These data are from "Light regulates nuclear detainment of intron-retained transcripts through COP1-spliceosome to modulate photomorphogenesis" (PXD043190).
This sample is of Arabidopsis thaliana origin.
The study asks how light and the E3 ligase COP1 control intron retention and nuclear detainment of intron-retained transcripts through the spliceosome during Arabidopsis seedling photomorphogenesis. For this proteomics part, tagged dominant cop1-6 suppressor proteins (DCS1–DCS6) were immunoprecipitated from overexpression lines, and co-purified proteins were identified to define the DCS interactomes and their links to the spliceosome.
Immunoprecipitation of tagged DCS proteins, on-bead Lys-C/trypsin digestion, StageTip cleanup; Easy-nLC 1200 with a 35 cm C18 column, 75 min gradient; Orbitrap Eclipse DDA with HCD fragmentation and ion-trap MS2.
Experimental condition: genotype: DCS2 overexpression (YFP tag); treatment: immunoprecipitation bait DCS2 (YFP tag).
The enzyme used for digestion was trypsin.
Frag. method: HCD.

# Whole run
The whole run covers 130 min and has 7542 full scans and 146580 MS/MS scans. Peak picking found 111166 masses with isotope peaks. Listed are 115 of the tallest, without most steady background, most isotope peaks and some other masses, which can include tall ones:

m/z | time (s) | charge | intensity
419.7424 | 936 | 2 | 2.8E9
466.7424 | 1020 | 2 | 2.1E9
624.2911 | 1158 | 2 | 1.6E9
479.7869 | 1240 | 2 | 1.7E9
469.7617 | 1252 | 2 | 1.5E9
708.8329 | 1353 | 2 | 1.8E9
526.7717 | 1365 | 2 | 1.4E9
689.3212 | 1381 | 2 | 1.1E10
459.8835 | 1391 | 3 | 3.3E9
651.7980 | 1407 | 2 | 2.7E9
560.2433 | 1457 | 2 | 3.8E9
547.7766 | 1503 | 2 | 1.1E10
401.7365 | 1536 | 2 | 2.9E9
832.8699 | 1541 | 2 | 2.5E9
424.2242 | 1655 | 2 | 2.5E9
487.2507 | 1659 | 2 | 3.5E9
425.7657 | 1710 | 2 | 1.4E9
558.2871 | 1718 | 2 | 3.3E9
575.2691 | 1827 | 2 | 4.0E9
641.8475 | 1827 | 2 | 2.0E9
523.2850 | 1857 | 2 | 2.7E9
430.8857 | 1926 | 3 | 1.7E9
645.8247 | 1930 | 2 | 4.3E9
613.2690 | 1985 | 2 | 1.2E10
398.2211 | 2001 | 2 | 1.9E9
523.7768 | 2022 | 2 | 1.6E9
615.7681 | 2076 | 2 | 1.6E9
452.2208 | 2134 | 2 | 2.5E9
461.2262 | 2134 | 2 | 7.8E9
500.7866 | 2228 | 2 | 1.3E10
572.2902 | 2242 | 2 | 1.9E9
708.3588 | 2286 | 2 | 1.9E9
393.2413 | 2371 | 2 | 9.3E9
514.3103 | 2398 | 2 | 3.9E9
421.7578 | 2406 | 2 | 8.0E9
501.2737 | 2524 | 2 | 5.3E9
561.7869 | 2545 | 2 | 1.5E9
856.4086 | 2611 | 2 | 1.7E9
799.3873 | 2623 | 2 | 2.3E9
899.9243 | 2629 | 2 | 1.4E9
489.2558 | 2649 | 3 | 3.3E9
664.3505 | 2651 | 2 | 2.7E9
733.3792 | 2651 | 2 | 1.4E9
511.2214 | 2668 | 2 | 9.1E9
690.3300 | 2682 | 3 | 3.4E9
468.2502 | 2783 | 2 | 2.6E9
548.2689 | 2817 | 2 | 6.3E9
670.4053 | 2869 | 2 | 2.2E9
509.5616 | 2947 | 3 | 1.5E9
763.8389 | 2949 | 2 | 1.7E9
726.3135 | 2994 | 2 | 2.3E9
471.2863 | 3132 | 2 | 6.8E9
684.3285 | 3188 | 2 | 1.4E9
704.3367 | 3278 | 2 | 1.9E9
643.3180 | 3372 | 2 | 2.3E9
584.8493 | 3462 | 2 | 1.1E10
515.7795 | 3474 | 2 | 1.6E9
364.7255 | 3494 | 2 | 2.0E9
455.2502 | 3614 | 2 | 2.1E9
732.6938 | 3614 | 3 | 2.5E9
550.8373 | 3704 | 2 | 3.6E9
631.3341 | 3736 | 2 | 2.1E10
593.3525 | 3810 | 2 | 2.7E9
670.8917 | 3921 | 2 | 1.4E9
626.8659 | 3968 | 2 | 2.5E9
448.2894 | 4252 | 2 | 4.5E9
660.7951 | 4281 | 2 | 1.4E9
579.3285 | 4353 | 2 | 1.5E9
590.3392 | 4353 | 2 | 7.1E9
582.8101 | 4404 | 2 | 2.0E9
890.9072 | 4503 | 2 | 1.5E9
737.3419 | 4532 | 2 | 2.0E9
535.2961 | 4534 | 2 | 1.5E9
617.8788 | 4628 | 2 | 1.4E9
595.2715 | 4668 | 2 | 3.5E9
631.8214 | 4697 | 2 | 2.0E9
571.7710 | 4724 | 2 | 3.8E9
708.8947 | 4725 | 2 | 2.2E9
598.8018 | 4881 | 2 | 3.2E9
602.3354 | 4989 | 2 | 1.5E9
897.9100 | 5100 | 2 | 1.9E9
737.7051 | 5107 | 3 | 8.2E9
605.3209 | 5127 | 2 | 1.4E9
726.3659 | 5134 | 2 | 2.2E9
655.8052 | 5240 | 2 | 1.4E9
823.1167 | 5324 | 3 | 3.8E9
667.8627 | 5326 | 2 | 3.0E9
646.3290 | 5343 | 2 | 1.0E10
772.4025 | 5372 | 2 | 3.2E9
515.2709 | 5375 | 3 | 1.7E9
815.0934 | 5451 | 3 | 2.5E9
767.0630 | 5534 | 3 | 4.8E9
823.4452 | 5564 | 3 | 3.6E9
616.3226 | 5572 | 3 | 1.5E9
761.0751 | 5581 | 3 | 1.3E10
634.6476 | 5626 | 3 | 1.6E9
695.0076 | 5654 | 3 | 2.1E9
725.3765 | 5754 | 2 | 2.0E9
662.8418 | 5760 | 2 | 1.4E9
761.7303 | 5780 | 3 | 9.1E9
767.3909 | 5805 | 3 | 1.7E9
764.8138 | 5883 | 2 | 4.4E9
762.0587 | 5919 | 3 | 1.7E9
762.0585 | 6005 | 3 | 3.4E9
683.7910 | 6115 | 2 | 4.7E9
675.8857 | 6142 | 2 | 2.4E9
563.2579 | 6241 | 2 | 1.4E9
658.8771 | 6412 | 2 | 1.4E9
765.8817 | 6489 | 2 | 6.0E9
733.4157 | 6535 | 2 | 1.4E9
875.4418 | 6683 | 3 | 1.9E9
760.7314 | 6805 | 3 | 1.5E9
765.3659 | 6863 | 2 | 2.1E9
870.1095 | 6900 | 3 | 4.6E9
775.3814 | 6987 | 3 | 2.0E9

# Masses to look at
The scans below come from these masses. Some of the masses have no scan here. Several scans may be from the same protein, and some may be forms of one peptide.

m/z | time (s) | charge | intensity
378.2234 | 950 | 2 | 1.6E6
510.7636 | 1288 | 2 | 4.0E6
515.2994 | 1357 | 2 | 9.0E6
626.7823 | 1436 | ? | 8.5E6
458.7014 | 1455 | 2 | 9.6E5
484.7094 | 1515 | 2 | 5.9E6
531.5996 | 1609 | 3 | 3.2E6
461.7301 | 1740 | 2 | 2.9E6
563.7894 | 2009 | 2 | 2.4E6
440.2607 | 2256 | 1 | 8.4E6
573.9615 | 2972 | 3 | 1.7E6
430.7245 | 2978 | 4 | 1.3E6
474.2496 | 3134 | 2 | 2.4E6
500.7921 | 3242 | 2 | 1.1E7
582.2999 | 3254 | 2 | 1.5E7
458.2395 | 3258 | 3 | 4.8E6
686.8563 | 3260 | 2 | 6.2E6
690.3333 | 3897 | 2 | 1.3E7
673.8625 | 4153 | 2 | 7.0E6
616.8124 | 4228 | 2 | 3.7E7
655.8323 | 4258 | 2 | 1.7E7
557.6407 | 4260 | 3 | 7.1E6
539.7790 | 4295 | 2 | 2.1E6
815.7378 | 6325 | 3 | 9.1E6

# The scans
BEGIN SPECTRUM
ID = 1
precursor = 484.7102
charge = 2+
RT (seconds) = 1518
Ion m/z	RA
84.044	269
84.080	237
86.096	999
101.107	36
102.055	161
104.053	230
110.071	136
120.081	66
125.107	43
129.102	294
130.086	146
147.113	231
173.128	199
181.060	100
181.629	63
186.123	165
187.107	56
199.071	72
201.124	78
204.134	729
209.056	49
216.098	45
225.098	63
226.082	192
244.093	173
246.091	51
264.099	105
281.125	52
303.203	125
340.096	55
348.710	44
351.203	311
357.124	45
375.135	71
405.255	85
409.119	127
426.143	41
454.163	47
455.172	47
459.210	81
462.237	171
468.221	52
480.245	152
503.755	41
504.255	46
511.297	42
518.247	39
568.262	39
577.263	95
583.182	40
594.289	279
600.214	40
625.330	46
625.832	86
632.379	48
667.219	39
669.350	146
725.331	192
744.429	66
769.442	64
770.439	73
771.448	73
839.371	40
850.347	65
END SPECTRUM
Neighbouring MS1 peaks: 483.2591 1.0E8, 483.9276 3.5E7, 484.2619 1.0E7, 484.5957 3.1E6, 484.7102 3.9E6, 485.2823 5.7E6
Peptide: ENMNEFGK
How sure: 99%
Source protein: Acetyl-coenzyme A carboxylase carboxyl transferase subunit alpha, chloroplastic (CAC3, Q9LD43)
Annotated peaks:
y2	204.134
y3	351.203
y1-H2O	129.102
y5	594.289
imm(E-H2O)	84.044
imm(K-NH3)	84.080
y1	147.113
imm(M)	104.053
b2-H2O	226.082
y6	725.331
b2	244.093
y4-H2O	462.237
y2-H2O	186.123
a1	102.055
y4	480.245
y1-NH3	130.086
y5-NH3	577.263
b3	375.135
imm(F)	120.081
y2-NH3	187.107
internal NM	246.091
a2	216.098
b3-H2O	357.124
b5-H2O	600.214
y7	839.371
imm(K)	101.107

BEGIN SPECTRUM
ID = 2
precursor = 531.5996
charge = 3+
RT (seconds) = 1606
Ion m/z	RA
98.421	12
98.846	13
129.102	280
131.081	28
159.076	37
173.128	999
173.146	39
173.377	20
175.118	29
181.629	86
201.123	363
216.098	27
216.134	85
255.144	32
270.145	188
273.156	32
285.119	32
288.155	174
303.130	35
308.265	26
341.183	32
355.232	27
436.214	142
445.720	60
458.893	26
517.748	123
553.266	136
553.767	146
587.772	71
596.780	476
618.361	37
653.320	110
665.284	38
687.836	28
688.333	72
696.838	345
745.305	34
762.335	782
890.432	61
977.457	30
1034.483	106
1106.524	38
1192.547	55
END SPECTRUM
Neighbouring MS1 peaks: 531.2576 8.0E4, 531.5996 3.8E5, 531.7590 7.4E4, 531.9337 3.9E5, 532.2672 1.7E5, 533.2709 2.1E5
Peptide: SLSLSAGSKPNDSSSR
How sure: 99%
Source protein: Dicarboxylate transporter 2.1, chloroplastic (DIT2-1, Q9FMF7)
Annotated peaks:
a2	173.128
y7	762.335
y12²⁺	596.780
b2	201.123
y14²⁺	696.838
b3-H2O	270.145
b3	288.155
y11²⁺+i	553.767
y4	436.214
y11²⁺	553.266
y10²⁺	517.748
y13²⁺	653.320
y10	1034.483
internal SK	216.134
y14-NH3²⁺	688.333
y12-H2O²⁺	587.772
y8	890.432
y8²⁺	445.720
y12	1192.547
y6	665.284
internal SA	159.076
internal SAGS	303.130
y7-NH3	745.305
internal GSK-H2O	255.144
internal GSK	273.156
y9	977.457
y1	175.118
y14-H2O²⁺	687.836
internal SA-CO	131.081
internal SAG	216.098

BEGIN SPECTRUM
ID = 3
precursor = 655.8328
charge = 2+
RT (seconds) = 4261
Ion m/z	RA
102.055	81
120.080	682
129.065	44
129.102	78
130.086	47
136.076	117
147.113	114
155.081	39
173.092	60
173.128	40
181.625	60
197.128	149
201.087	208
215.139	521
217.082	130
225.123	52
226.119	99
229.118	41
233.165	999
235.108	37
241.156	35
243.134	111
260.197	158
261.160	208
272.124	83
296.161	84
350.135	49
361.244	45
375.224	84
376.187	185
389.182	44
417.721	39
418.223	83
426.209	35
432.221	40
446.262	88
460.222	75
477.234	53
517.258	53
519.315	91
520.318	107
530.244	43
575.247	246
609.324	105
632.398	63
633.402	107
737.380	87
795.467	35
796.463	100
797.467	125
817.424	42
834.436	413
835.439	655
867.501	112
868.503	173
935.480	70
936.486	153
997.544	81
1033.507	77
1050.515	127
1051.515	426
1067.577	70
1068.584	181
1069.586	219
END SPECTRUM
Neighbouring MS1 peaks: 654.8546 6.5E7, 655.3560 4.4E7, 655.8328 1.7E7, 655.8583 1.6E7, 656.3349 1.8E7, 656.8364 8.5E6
Peptide: FIDTPGAYADLK
How sure: 99%
Source protein: Acetyl-coenzyme A carboxylase carboxyl transferase subunit alpha, chloroplastic (CAC3, Q9LD43)
Annotated peaks:
a2	233.165
imm(F)	120.080
y8	834.436
internal PGAYAD	575.247
b2	261.160
b3	376.187
y2	260.197
y10	1050.515
imm(Y)	136.076
y1	147.113
y5	609.324
internal PGA	226.119
y4	446.262
y7	737.380
y3	375.224
y1-H2O	129.102
internal PGAYA	460.222
y9	935.480
b4	477.234
internal YAD	350.135
y1-NH3	130.086
internal PGAY	389.182
y8²⁺	417.721

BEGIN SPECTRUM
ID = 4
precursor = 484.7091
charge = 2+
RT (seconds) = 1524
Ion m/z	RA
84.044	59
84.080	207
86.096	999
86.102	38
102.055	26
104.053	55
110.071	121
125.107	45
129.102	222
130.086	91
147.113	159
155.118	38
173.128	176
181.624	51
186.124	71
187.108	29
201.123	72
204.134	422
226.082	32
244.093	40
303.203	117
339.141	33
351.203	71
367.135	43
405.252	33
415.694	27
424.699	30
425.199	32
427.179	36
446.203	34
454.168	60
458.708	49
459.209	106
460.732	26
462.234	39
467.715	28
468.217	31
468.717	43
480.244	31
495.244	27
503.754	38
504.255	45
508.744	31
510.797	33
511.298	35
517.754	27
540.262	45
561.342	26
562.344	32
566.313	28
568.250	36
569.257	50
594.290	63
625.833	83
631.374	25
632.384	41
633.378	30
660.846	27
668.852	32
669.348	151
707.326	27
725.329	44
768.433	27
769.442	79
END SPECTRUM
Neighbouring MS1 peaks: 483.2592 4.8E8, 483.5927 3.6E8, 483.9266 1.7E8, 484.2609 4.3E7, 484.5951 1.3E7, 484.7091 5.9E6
Same precursor as scan 1 and at about the same time. Shared peaks include scan 1's b2, y1, y2, y3, y4, y5 and y6.
Peptide: ENMNEFGK
How sure: 99%
Source protein: Acetyl-coenzyme A carboxylase carboxyl transferase subunit alpha, chloroplastic (CAC3, Q9LD43)
Annotated peaks:
y2	204.134
y1-H2O	129.102
imm(K-NH3)	84.080
y1	147.113
y1-NH3	130.086
y2-H2O	186.124
y3	351.203
y5	594.290
imm(E-H2O)	84.044
imm(M)	104.053
y6	725.329
b2	244.093
y4-H2O	462.234
b2-H2O	226.082
y4	480.244
y2-NH3	187.108
a1	102.055

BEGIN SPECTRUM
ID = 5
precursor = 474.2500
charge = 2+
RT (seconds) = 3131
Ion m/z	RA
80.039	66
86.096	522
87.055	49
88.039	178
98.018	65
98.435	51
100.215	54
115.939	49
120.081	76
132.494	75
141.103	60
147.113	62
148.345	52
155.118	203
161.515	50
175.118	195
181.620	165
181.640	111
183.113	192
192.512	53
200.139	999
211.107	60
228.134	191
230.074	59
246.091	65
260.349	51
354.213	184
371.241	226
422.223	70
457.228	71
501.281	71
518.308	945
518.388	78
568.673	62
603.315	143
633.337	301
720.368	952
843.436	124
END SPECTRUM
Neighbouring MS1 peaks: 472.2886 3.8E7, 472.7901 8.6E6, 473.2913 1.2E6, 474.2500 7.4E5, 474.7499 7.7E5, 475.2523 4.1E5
Peptide: NLSDFPVR
How sure: 99%
Source protein: Thiamine biosynthetic bifunctional enzyme TH1, chloroplastic (TH1, Q5M731)
Annotated peaks:
a2	200.139
y6	720.368
y4	518.308
imm(L/I)	86.096
y5	633.337
y3	371.241
y1	175.118
b2	228.134
y3-NH3	354.213
imm(D)	88.039
imm(F)	120.081
y4-NH3	501.281
b2-NH3	211.107
a1	87.055

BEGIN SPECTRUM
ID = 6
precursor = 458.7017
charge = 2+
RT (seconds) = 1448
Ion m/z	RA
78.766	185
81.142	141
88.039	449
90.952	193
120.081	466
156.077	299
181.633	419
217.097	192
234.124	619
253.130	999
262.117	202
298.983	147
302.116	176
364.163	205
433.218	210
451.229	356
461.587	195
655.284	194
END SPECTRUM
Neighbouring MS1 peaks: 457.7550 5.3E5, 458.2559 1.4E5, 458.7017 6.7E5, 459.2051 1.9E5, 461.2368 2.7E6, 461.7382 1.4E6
Peptide: NFGM(+15.99)PTPH
How sure: 99%
Source protein: Acetyl-coenzyme A carboxylase carboxyl transferase subunit alpha, chloroplastic (CAC3, Q9LD43)
Annotated peaks:
y2	253.130
a2	234.124
imm(F)	120.081
y4	451.229
y1	156.077
y4-H2O	433.218
b2	262.117
y6	655.284
b3-NH3	302.116

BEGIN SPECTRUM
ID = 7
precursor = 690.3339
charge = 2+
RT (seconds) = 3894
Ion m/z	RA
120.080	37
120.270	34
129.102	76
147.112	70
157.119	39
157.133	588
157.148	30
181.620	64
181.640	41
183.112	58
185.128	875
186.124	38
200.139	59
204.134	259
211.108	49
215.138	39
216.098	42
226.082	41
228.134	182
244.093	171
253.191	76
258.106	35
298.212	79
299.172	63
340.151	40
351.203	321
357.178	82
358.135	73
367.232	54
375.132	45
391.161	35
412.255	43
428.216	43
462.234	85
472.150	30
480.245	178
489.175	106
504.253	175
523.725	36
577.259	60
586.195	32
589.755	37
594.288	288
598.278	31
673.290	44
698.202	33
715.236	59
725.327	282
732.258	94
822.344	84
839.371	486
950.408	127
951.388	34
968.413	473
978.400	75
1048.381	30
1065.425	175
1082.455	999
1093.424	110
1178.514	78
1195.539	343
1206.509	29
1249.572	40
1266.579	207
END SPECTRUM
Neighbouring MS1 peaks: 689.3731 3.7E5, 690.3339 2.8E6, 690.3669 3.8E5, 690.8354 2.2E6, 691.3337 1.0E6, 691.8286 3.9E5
Against scan 1, this peptide measures about 411.25 Da heavier. Shared peaks include scan 1's y1, y2, y3, y4, y5, y6 and y7.
Peptide: IAINENMNEFGK
How sure: 99%
Source protein: Acetyl-coenzyme A carboxylase carboxyl transferase subunit alpha, chloroplastic (CAC3, Q9LD43)
Annotated peaks:
y9	1082.455
b2	185.128
a2	157.133
y7	839.371
y8	968.413
y10	1195.539
y3	351.203
y5	594.288
y6	725.327
y2	204.134
y11	1266.579
internal IN	228.134
y4	480.245
y9-NH3	1065.425
internal NE	244.093
y8-H2O	950.408
internal NENM	489.175
y4-H2O	462.234
y7-NH3	822.344
internal INE	357.178
b3	298.212
y10-NH3	1178.514
y1-H2O	129.102
internal NEN	358.135
y1	147.112
internal AIN	299.172
y5-NH3	577.259
internal IN-CO	200.139
internal ENM	375.132
internal AINE	428.216
b4	412.255
internal NE-CO	216.098
internal NE-H2O	226.082
y2-H2O	186.124
imm(F)	120.080
y10-NH3²⁺	589.755
internal NEF	391.161
y8-NH3	951.388
y10²⁺	598.278

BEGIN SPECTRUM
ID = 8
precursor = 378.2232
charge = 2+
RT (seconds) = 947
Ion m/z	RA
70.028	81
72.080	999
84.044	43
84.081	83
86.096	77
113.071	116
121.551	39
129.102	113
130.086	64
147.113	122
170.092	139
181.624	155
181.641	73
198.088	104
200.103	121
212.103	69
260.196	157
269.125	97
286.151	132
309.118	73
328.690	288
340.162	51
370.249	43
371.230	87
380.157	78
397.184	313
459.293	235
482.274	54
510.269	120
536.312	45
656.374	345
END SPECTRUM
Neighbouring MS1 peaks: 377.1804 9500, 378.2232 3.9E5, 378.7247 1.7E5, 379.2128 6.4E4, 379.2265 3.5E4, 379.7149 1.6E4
Peptide: no reliable match

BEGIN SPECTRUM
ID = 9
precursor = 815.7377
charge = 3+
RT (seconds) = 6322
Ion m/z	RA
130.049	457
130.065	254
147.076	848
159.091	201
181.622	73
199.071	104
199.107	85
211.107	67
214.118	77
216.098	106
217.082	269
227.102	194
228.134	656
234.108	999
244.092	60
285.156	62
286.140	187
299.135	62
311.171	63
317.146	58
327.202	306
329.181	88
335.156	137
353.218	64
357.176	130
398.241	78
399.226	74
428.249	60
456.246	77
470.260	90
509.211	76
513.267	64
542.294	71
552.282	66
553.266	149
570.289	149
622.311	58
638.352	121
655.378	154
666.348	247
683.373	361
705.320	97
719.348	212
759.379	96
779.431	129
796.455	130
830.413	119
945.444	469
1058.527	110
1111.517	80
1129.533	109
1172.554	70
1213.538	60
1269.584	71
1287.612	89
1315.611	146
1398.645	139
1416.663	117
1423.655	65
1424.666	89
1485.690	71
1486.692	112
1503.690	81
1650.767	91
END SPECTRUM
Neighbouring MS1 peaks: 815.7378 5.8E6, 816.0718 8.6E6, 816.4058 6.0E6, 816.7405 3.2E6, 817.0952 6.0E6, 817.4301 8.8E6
Peptide: LNVADGIIPEPLGGAHADPSWTSQ
How sure: 99%
Source protein: Acetyl-coenzyme A carboxylase carboxyl transferase subunit alpha, chloroplastic (CAC3, Q9LD43)
Annotated peaks:
y2	234.108
y1	147.076
b2	228.134
y1-NH3	130.049
b7	683.373
b3	327.202
y2-NH3	217.082
b7-NH3	666.348
imm(W)	159.091
internal PE	227.102
internal VAD	286.140
a7	655.378
b6	570.289
b6-NH3	553.266
y3	335.156
b8	796.455
internal ADGI	357.176
b8-NH3	779.431
y2-H2O	216.098
y6	705.320
y14+i	1424.666
internal PE-CO	199.107
b4	398.241
internal NV	214.118
internal DGII	399.226
a6	542.294
b2-NH3	211.107
b6-H2O	552.282
y14	1423.655
b5	513.267
internal NVA	285.156
internal ADG	244.092
y3-H2O	317.146

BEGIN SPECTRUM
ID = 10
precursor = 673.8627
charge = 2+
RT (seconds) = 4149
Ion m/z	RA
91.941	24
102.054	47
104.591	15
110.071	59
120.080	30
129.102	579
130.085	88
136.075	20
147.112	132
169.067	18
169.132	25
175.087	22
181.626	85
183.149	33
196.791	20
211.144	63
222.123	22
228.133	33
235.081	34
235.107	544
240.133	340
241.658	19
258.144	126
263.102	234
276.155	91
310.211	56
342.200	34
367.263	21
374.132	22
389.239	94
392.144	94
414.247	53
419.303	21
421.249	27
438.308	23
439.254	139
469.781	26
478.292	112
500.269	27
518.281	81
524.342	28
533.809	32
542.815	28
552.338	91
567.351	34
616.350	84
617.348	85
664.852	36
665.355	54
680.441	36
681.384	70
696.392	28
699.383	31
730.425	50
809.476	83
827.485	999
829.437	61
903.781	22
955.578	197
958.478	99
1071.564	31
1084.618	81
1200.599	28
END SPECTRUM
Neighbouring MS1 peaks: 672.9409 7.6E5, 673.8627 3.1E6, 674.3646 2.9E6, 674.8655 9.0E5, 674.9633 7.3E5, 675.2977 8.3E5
Peptide: DFEKPLVELEK
How sure: 99%
Source protein: Acetyl-coenzyme A carboxylase carboxyl transferase subunit alpha, chloroplastic (CAC3, Q9LD43)
Annotated peaks:
y7	827.485
y1-H2O	129.102
a2	235.107
b2	263.102
y8	955.578
internal PLVE	439.254
y1	147.112
y2-H2O	258.144
y8²⁺	478.292
b8	958.478
b3	392.144
y3	389.239
y2	276.155
internal PLVEL	552.338
y1-NH3	130.085
y5	617.348
y10²⁺	616.350
y7-H2O	809.476
y4	518.281
y9	1084.618
internal PLVELE	681.384
internal PL	211.144
b7	829.437
internal PLV	310.211
precursor-NH3²⁺	665.355
y7²⁺	414.247
y6	730.425
imm(E)	102.054
precursor-H2O²⁺	664.852
internal LVE	342.200
internal PL-CO	183.149
y9-H2O²⁺	533.809
b9	1071.564
imm(F)	120.080
y9²⁺	542.815
b10	1200.599
y4-H2O	500.269
y8-NH3²⁺	469.781
internal KPLV	438.308
b3-H2O	374.132

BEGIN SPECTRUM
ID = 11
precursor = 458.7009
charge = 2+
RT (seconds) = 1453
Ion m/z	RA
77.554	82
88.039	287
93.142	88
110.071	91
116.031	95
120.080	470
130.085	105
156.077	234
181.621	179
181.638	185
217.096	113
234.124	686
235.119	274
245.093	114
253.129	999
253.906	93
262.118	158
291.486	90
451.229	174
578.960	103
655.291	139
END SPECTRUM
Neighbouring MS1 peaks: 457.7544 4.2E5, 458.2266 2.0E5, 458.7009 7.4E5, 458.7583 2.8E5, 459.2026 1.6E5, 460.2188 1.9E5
Same precursor as scan 6 and at about the same time. Shared peaks include that scan's b2, y1, y2, y4 and y6.
Peptide: NFGM(+15.99)PTPH
How sure: 99%
Source protein: Acetyl-coenzyme A carboxylase carboxyl transferase subunit alpha, chloroplastic (CAC3, Q9LD43)
Annotated peaks:
y2	253.129
a2	234.124
imm(F)	120.080
y2-H2O	235.119
y1	156.077
y4	451.229
b2	262.118
y6	655.291
b2-NH3	245.093
imm(H)	110.071

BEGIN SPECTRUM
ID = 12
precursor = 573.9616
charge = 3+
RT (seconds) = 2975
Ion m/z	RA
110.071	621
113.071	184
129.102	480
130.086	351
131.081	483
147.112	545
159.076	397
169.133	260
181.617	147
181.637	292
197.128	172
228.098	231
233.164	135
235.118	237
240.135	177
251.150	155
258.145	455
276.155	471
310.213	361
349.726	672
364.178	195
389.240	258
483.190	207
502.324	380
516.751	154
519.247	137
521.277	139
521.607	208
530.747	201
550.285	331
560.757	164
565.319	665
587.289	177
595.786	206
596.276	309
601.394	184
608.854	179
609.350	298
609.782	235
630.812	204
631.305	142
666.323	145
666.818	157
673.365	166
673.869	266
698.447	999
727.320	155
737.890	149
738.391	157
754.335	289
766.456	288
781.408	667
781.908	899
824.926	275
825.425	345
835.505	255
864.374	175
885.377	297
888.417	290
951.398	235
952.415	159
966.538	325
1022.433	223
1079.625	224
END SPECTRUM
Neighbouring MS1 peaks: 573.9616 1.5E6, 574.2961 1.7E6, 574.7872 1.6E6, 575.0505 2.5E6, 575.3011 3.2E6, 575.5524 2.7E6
Peptide: ASSEEHLMHPVLIEK
How sure: 99%
Source protein: Acetyl-coenzyme A carboxylase carboxyl transferase subunit alpha, chloroplastic (CAC3, Q9LD43)
Annotated peaks:
y6	698.447
y13²⁺+i	781.908
y6²⁺	349.726
y13²⁺	781.408
imm(H)	110.071
y1	147.112
a2	131.081
y1-H2O	129.102
y2	276.155
y2-H2O	258.145
b2	159.076
y4	502.324
internal PVL	310.213
y1-NH3	130.086
y14²⁺+i	825.425
y14³⁺	550.285
y8	966.538
b8	885.377
b7	754.335
y14²⁺	824.926
y11²⁺+i	673.869
internal PV-CO	169.133
y3	389.240
y7	835.505
internal HP	235.118
b11²⁺	609.782
b3-H2O	228.098
y9	1079.625
b9	1022.433
y5	601.394
y10²⁺	608.854
internal PV	197.128
y11²⁺	673.365
y12²⁺+i	738.391
internal HL	251.150
y12²⁺	737.890
b12²⁺	666.323
internal HLMH	519.247

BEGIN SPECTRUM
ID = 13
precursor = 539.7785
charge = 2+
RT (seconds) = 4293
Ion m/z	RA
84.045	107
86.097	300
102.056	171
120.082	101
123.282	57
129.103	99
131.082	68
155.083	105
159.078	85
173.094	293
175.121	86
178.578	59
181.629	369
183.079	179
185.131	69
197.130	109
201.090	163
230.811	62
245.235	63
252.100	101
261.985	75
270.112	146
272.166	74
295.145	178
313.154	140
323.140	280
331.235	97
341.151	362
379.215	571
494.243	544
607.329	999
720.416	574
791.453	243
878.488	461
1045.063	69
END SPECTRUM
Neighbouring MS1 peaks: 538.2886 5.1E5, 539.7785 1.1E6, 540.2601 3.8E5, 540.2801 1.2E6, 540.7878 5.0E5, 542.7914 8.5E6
Peptide: EASALLDGFR
How sure: 99%
Source protein: Thiamine biosynthetic bifunctional enzyme TH1, chloroplastic (TH1, Q5M731)
Annotated peaks:
y5	607.329
y6	720.416
y3	379.215
y4	494.243
y8	878.488
b4-H2O	341.151
imm(L/I)	86.097
a2	173.094
y7	791.453
b2-H2O	183.079
a1	102.056
b2	201.090
b3-H2O	270.112
imm(E-H2O)	84.045
imm(F)	120.082
y1	175.121
internal AS	159.078
internal SAL	272.166
internal AL	185.131
internal AS-CO	131.082

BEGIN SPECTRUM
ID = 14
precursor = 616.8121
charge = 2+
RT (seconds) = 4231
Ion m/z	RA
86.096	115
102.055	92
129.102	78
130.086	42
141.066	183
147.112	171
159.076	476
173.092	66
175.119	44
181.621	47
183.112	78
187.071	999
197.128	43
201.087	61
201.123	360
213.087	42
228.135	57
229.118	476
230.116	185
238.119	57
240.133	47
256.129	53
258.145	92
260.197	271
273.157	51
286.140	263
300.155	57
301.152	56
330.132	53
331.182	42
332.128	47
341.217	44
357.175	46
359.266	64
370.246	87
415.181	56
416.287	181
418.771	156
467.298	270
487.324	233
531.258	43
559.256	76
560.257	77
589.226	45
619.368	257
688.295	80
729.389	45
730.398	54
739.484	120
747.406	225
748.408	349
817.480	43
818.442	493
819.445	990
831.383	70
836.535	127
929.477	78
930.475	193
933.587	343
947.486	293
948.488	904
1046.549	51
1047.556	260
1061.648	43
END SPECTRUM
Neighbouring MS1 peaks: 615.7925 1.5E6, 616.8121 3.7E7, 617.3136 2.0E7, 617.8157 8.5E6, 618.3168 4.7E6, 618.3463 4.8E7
Peptide: GEVEAEMAGVLK
How sure: 99%
Source protein: Acetyl-coenzyme A carboxylase carboxyl transferase subunit alpha, chloroplastic (CAC3, Q9LD43)
Annotated peaks:
b2	187.071
y8	818.442
a2	159.076
y9	947.486
y2	260.197
b3	286.140
y5	487.324
y7	747.406
y4	416.287
y1	147.112
imm(L/I)	86.096
imm(E)	102.055
a3	258.145
y9-H2O	929.477
y1-H2O	129.102
y3	359.266
internal VEA	300.155
internal AGV	228.135
b4	415.181
internal EAE	330.132
y10	1046.549
internal AEM	332.128
y7-H2O	729.389
internal AGVL	341.217
y1-NH3	130.086

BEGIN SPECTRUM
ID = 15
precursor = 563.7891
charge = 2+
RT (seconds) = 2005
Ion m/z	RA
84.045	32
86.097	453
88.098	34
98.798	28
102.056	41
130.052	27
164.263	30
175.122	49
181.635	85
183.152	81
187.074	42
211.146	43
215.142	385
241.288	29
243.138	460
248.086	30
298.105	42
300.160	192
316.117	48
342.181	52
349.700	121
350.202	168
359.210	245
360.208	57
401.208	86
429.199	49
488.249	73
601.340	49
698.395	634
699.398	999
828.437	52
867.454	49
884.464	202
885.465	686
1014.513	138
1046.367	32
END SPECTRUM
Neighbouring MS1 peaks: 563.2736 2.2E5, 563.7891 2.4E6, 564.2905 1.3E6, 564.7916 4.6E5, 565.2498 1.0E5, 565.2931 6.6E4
Peptide: IEGEPIEPSR
How sure: 99%
Source protein: Acetyl-coenzyme A carboxylase carboxyl transferase subunit alpha, chloroplastic (CAC3, Q9LD43)
Annotated peaks:
y6	698.395
b2	243.138
imm(L/I)	86.097
a2	215.142
y3	359.210
y8	884.464
b3	300.160
y6²⁺	349.700
a4	401.208
internal PI-CO	183.152
y4	488.249
y3-NH3	342.181
y1	175.122
b4	429.199
y5	601.340
internal EGE	316.117
internal PI	211.146
internal EG	187.074
imm(E)	102.056
imm(E-H2O)	84.045

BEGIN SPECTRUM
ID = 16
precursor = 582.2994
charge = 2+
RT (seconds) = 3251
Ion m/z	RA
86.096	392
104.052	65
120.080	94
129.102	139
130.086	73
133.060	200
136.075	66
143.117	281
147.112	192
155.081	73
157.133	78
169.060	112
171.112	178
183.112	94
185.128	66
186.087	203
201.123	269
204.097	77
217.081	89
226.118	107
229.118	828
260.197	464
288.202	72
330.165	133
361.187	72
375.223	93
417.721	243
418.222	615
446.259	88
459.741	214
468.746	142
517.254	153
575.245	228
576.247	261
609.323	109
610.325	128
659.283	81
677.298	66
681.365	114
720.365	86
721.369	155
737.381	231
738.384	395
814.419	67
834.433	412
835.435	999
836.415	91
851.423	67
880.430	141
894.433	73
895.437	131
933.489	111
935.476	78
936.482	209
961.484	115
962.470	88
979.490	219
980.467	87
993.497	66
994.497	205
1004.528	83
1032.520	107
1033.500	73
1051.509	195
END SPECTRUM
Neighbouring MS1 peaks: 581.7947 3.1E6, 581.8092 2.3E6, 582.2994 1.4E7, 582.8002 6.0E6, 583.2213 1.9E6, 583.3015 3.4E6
Compared with scan 3, this peptide measures about 147.07 Da lighter. Recurring here: that scan's y2, y3, y4, y5, y7, y8, y8²⁺ and y9. Moved by the same mass: that scan's b3 to 229.118 (b2 here), b4 to 330.165 (b3 here).
Peptide: IDTPGAYADLK
How sure: 99%
Source protein: Acetyl-coenzyme A carboxylase carboxyl transferase subunit alpha, chloroplastic (CAC3, Q9LD43)
Annotated peaks:
b2	229.118
y2	260.197
y8	834.433
imm(L/I)	86.096
a2	201.123
y8²⁺	417.721
y7	737.381
internal PGAYAD	575.245
y1	147.112
y1-H2O	129.102
b3	330.165
y5	609.323
internal PGA	226.118
y3	375.223
y4	446.259
y9	935.476
y1-NH3	130.086
imm(Y)	136.075

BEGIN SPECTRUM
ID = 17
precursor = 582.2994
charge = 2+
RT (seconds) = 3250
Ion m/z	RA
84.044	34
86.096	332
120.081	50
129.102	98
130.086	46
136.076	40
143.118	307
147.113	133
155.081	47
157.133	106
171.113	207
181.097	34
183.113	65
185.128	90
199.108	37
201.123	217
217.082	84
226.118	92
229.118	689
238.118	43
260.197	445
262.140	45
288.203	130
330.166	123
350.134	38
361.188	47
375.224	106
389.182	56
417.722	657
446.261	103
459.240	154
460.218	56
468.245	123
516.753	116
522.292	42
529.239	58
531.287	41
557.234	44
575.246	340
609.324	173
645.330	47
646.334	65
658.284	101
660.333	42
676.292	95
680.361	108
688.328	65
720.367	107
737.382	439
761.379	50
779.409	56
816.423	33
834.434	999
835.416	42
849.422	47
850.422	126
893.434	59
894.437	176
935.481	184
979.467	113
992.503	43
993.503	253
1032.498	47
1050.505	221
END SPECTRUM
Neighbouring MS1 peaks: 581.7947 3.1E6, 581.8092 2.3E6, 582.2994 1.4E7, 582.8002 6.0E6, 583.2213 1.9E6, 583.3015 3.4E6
Same precursor as scan 16 and at about the same time. The peaks in common include scan 16's y2, y3, y4, y5, y7, y8, y8²⁺ and y9.
Peptide: IDTPGAYADLK
How sure: 99%
Source protein: Acetyl-coenzyme A carboxylase carboxyl transferase subunit alpha, chloroplastic (CAC3, Q9LD43)
Annotated peaks:
y8	834.434
b2	229.118
y8²⁺	417.722
y2	260.197
y7	737.382
internal PGAYAD	575.246
imm(L/I)	86.096
y10	1050.505
a2	201.123
internal TP-CO	171.113
y9	935.481
y5	609.324
y9-H2O²⁺	459.240
y1	147.113
b3	330.166
y9²⁺	468.245
y10-H2O²⁺	516.753
y6	680.361
y3	375.224
y4	446.261
y1-H2O	129.102
internal PGA	226.118
internal DT	217.082
internal PGAY	389.182
internal PGAYA	460.218
internal PG	155.081
y10-H2O	1032.498
y1-NH3	130.086
imm(Y)	136.076
internal YAD	350.134
internal TP	199.108
internal TP-H2O	181.097
y8-H2O	816.423

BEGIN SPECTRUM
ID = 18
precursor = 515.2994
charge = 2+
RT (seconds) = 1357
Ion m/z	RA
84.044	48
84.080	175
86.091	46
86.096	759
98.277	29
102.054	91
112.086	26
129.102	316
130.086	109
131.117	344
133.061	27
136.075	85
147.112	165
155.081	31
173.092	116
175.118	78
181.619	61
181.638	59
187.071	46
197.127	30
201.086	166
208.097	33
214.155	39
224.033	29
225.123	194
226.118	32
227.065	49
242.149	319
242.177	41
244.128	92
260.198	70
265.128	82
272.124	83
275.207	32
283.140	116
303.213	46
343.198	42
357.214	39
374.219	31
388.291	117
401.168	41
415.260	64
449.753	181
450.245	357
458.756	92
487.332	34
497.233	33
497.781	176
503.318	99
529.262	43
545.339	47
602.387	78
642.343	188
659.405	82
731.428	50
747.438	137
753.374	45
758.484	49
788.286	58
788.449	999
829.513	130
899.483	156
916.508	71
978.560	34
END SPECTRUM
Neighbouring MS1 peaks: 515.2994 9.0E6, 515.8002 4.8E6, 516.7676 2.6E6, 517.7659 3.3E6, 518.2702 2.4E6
Peptide: LQGEVDKLK
How sure: 99%
Source protein: Acetyl-coenzyme A carboxylase carboxyl transferase subunit alpha, chloroplastic (CAC3, Q9LD43)
Annotated peaks:
y7	788.449
imm(L/I)	86.096
y8-NH3²⁺	450.245
b2	242.149
y1-H2O	129.102
b2-NH3	225.123
y8-H2O²⁺	449.753
imm(K-NH3)	84.080
y1	147.112
y8-NH3	899.483
y3	388.291
y1-NH3	130.086
y4	503.318
internal DK	244.128
y8²⁺	458.756
imm(E)	102.054
y5	602.387
y8	916.508
y2	260.198
y6	731.428
imm(E-H2O)	84.044
internal GE	187.071
b7-NH3	753.374
internal VDK	343.198
internal GEVD	401.168
a2	214.155
y6-H2O²⁺	357.214

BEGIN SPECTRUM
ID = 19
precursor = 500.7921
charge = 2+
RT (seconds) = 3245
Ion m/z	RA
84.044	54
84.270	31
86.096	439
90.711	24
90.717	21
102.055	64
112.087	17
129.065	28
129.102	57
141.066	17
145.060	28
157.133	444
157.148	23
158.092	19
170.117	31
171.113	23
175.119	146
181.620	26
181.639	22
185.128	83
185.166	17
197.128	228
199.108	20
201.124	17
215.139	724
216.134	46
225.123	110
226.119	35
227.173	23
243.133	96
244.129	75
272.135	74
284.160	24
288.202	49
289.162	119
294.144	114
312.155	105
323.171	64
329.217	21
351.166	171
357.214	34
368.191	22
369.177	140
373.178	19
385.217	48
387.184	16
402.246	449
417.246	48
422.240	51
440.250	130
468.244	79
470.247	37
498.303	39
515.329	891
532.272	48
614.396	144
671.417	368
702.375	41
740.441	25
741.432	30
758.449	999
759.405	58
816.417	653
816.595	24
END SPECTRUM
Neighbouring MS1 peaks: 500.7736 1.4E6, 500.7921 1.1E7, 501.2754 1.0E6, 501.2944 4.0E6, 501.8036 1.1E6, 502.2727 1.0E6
Peptide: ELSGVILNR
How sure: 99%
Source protein: AP-1 complex subunit sigma-1 (AAP19-1, Q8LEZ8) (or a close relative)
Annotated peaks:
y7	758.449
y4	515.329
a2	215.139
y3	402.246
imm(L/I)	86.096
y6	671.417
y1	175.119
y5	614.396
b4-H2O	369.177
y2	289.162
b2-H2O	225.123
b3-H2O	312.155
b2	243.133
b5-H2O	468.244
internal SGV	244.129
y2-NH3	272.135
a1	102.055
imm(E-H2O)	84.044
y3-NH3	385.217
y4-NH3	498.303
internal SGV-H2O	226.119
internal LSGV	357.214
internal SG	145.060
y7-H2O	740.441
internal IL	227.173
y1-NH3	158.092
internal LS	201.124
imm(R-NH3)	112.087
b4	387.184

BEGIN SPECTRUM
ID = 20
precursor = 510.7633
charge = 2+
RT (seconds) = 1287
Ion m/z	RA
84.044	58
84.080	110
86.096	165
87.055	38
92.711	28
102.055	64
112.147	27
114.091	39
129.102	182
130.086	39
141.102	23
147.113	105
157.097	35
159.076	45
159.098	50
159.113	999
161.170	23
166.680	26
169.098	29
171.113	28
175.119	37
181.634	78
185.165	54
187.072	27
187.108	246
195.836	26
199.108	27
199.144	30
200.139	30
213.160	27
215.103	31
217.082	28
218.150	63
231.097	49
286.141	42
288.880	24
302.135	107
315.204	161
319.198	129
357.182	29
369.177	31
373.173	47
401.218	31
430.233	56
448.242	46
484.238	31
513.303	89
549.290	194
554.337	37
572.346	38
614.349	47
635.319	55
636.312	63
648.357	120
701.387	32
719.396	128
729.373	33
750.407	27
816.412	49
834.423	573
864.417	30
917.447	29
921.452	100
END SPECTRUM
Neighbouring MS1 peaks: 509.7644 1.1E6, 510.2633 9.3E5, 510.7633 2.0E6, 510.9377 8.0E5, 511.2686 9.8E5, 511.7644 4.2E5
Peptide: SVDAVTETAK
How sure: 99%
Source protein: Mechanosensitive ion channel protein 1, mitochondrial (MSL1, Q8VZL4)
Annotated peaks:
a2	159.113
y8	834.423
b2	187.108
y5	549.290
y1-H2O	129.102
y3	319.198
y7	719.396
y6	648.357
imm(K-NH3)	84.080
b3	302.135
y1	147.113
imm(E)	102.055
y2	218.150
imm(E-H2O)	84.044
y4-H2O	430.233
internal TE	231.097
y8-H2O	816.412
b4	373.173
y4	448.242
internal DA-CO	159.076
internal VDA	286.141
y1-NH3	130.086
y7-H2O	701.387
internal VD	215.103
y2-H2O	200.139
b2-H2O	169.098
internal AV	171.113
internal DA	187.072

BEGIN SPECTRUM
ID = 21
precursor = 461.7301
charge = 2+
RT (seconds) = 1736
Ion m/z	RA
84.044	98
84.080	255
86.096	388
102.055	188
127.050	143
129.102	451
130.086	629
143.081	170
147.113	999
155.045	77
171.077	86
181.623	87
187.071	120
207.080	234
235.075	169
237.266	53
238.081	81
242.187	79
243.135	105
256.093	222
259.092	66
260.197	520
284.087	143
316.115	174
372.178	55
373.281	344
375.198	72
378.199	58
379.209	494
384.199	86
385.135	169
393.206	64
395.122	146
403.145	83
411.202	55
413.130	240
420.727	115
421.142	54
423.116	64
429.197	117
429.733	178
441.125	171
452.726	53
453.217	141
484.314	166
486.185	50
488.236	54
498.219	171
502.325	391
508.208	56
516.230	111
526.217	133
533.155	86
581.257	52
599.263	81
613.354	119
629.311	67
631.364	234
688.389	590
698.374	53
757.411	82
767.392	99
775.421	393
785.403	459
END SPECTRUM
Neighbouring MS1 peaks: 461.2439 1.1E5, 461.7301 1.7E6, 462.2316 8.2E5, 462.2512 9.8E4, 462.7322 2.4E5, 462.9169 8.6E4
Peptide: M(+15.99)SGEELLK
How sure: 99%
Source protein: Acetyl-coenzyme A carboxylase carboxyl transferase subunit alpha, chloroplastic (CAC3, Q9LD43)
Annotated peaks:
y1	147.113
y1-NH3	130.086
y6	688.389
y2	260.197
y7-H2O²⁺	379.209
y1-H2O	129.102
y7	775.421
y4	502.325
imm(L/I)	86.096
y3	373.281
imm(K-NH3)	84.080
a2	207.080
y5	631.364
imm(E)	102.055
precursor-CH4SO²⁺	429.733
internal GEE	316.115
b2	235.075
y4-H2O	484.314
precursor-NH3²⁺	453.217
internal GE	187.071
y5-H2O	613.354
internal GEEL	429.197
internal EL	243.135
imm(E-H2O)	84.044
b2-CH4SO	171.077
internal SGEE	403.145
y7-H2O	757.411
y2-H2O	242.187
internal EE	259.092
internal EEL	372.178
b4	421.142
precursor-H2O²⁺	452.726
b5-CH4SO	486.185

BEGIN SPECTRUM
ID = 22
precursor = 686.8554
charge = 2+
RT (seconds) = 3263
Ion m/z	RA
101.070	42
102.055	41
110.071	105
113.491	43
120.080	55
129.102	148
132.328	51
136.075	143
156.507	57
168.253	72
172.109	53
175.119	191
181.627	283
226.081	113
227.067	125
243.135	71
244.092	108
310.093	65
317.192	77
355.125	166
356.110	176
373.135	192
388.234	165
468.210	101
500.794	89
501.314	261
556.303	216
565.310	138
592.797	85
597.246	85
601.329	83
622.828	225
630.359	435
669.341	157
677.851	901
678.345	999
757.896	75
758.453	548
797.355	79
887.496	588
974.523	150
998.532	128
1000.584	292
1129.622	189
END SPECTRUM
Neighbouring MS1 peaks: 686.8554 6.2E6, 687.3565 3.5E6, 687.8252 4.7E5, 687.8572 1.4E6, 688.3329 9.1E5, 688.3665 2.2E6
Peptide: QDELEKELAAAR
How sure: 99%
Source protein: Acetyl-coenzyme A carboxylase carboxyl transferase subunit alpha, chloroplastic (CAC3, Q9LD43)
Annotated peaks:
precursor-NH3²⁺	678.345
precursor-H2O²⁺	677.851
y8	887.496
y7	758.453
y6	630.359
y9	1000.584
y5	501.314
y11²⁺	622.828
y10-H2O²⁺	556.303
b3	373.135
y1	175.119
y10	1129.622
b3-NH3	356.110
b3-H2O	355.125
y4	388.234
y10²⁺	565.310
b2-NH3	227.067
b2-H2O	226.081
b2	244.092
b4-H2O	468.210
y9²⁺	500.794
b5-H2O	597.246
y3	317.192
internal EL	243.135
a1	101.070
imm(E)	102.055

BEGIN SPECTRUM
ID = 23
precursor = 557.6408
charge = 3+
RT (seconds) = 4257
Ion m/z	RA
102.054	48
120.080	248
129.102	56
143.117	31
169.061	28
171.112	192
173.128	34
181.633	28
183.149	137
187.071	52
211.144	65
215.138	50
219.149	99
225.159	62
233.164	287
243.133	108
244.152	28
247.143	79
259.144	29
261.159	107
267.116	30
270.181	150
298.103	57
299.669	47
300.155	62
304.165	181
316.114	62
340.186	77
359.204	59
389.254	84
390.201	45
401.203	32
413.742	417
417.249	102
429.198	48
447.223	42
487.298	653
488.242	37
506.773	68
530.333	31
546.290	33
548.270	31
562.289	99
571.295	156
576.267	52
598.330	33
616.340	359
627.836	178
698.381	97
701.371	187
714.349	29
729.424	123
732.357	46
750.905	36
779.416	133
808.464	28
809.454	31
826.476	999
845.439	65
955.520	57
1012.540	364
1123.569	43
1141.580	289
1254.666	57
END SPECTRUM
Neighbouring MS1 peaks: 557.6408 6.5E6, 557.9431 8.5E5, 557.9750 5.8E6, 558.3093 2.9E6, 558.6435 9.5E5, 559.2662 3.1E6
Peptide: IGVFIEGEPIEPSRK
How sure: 99%
Source protein: Acetyl-coenzyme A carboxylase carboxyl transferase subunit alpha, chloroplastic (CAC3, Q9LD43)
Annotated peaks:
y7	826.476
y4	487.298
y7²⁺	413.742
y9	1012.540
y5	616.340
y10	1141.580
internal FI-CO	233.164
imm(F)	120.080
b2	171.112
y12²⁺	701.371
internal GVF	304.165
y11²⁺	627.836
y10²⁺	571.295
b3	270.181
internal PI-CO	183.149
y14²⁺	779.416
y6	729.424
internal IE	243.133
internal FI	261.159
b4	417.249
y10-H2O²⁺	562.289
internal VF-CO	219.149
b7-H2O	698.381
a4	389.254
internal VF	247.143
internal EPI	340.186
y9²⁺	506.773
internal PI	211.144
b8	845.439
internal EGE	316.114
internal IEG	300.155
internal EGE-H2O	298.103
y8	955.520
y11	1254.666
y1-H2O	129.102
internal EG	187.071
internal IE-CO	215.138
internal IEGE	429.198
imm(E)	102.054
y5-H2O²⁺	299.669
internal FIE	390.201
y10-H2O	1123.569
internal FIEG	447.223
y13²⁺	750.905
y5-H2O	598.330
a2	143.117
b5	530.333
y7-NH3	809.454
y4²⁺	244.152
y7-H2O	808.464
internal EG-H2O	169.061

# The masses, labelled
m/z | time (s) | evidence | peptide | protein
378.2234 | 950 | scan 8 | unknown | -
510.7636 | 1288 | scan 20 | SVDAVTETAK | MSL1
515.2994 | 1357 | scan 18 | LQGEVDKLK | CAC3
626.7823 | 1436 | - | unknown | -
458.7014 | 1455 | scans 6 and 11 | NFGM(+15.99)PTPH | CAC3
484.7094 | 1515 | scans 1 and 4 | ENMNEFGK | CAC3
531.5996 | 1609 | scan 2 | SLSLSAGSKPNDSSSR | DIT2-1
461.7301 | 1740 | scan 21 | M(+15.99)SGEELLK | CAC3
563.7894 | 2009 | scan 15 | IEGEPIEPSR | CAC3
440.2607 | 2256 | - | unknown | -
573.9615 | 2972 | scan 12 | ASSEEHLMHPVLIEK | CAC3
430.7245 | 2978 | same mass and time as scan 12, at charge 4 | ASSEEHLMHPVLIEK | CAC3
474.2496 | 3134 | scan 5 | NLSDFPVR | TH1
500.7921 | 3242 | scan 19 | ELSGVILNR | AAP19-1 (or a close relative)
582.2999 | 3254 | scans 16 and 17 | IDTPGAYADLK | CAC3
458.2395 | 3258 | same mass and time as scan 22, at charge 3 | QDELEKELAAAR | CAC3
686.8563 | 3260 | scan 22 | QDELEKELAAAR | CAC3
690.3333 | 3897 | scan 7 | IAINENMNEFGK | CAC3
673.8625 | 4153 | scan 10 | DFEKPLVELEK | CAC3
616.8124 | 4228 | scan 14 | GEVEAEMAGVLK | CAC3
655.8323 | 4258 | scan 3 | FIDTPGAYADLK | CAC3
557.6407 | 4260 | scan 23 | IGVFIEGEPIEPSRK | CAC3
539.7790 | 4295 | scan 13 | EASALLDGFR | TH1
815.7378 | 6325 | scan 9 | LNVADGIIPEPLGGAHADPSWTSQ | CAC3

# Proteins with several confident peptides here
- Scans 1, 3, 4, 6, 7, 9, 10, 11, 12, 14, 15, 16, 17, 18, 21, 22 and 23: 14 peptides of Acetyl-coenzyme A carboxylase carboxyl transferase subunit alpha, chloroplastic (CAC3, Q9LD43). These scans cover residues 99-109, 220-227, 249-260, 350-373, 377-396, 405-419, 435-443, 501-515, 610-621 and 723-734 of its 769 residues.
- Scans 5 and 13: 2 peptides of Thiamine biosynthetic bifunctional enzyme TH1, chloroplastic (TH1, Q5M731). These scans cover residues 120-127 and 169-178 of its 522 residues.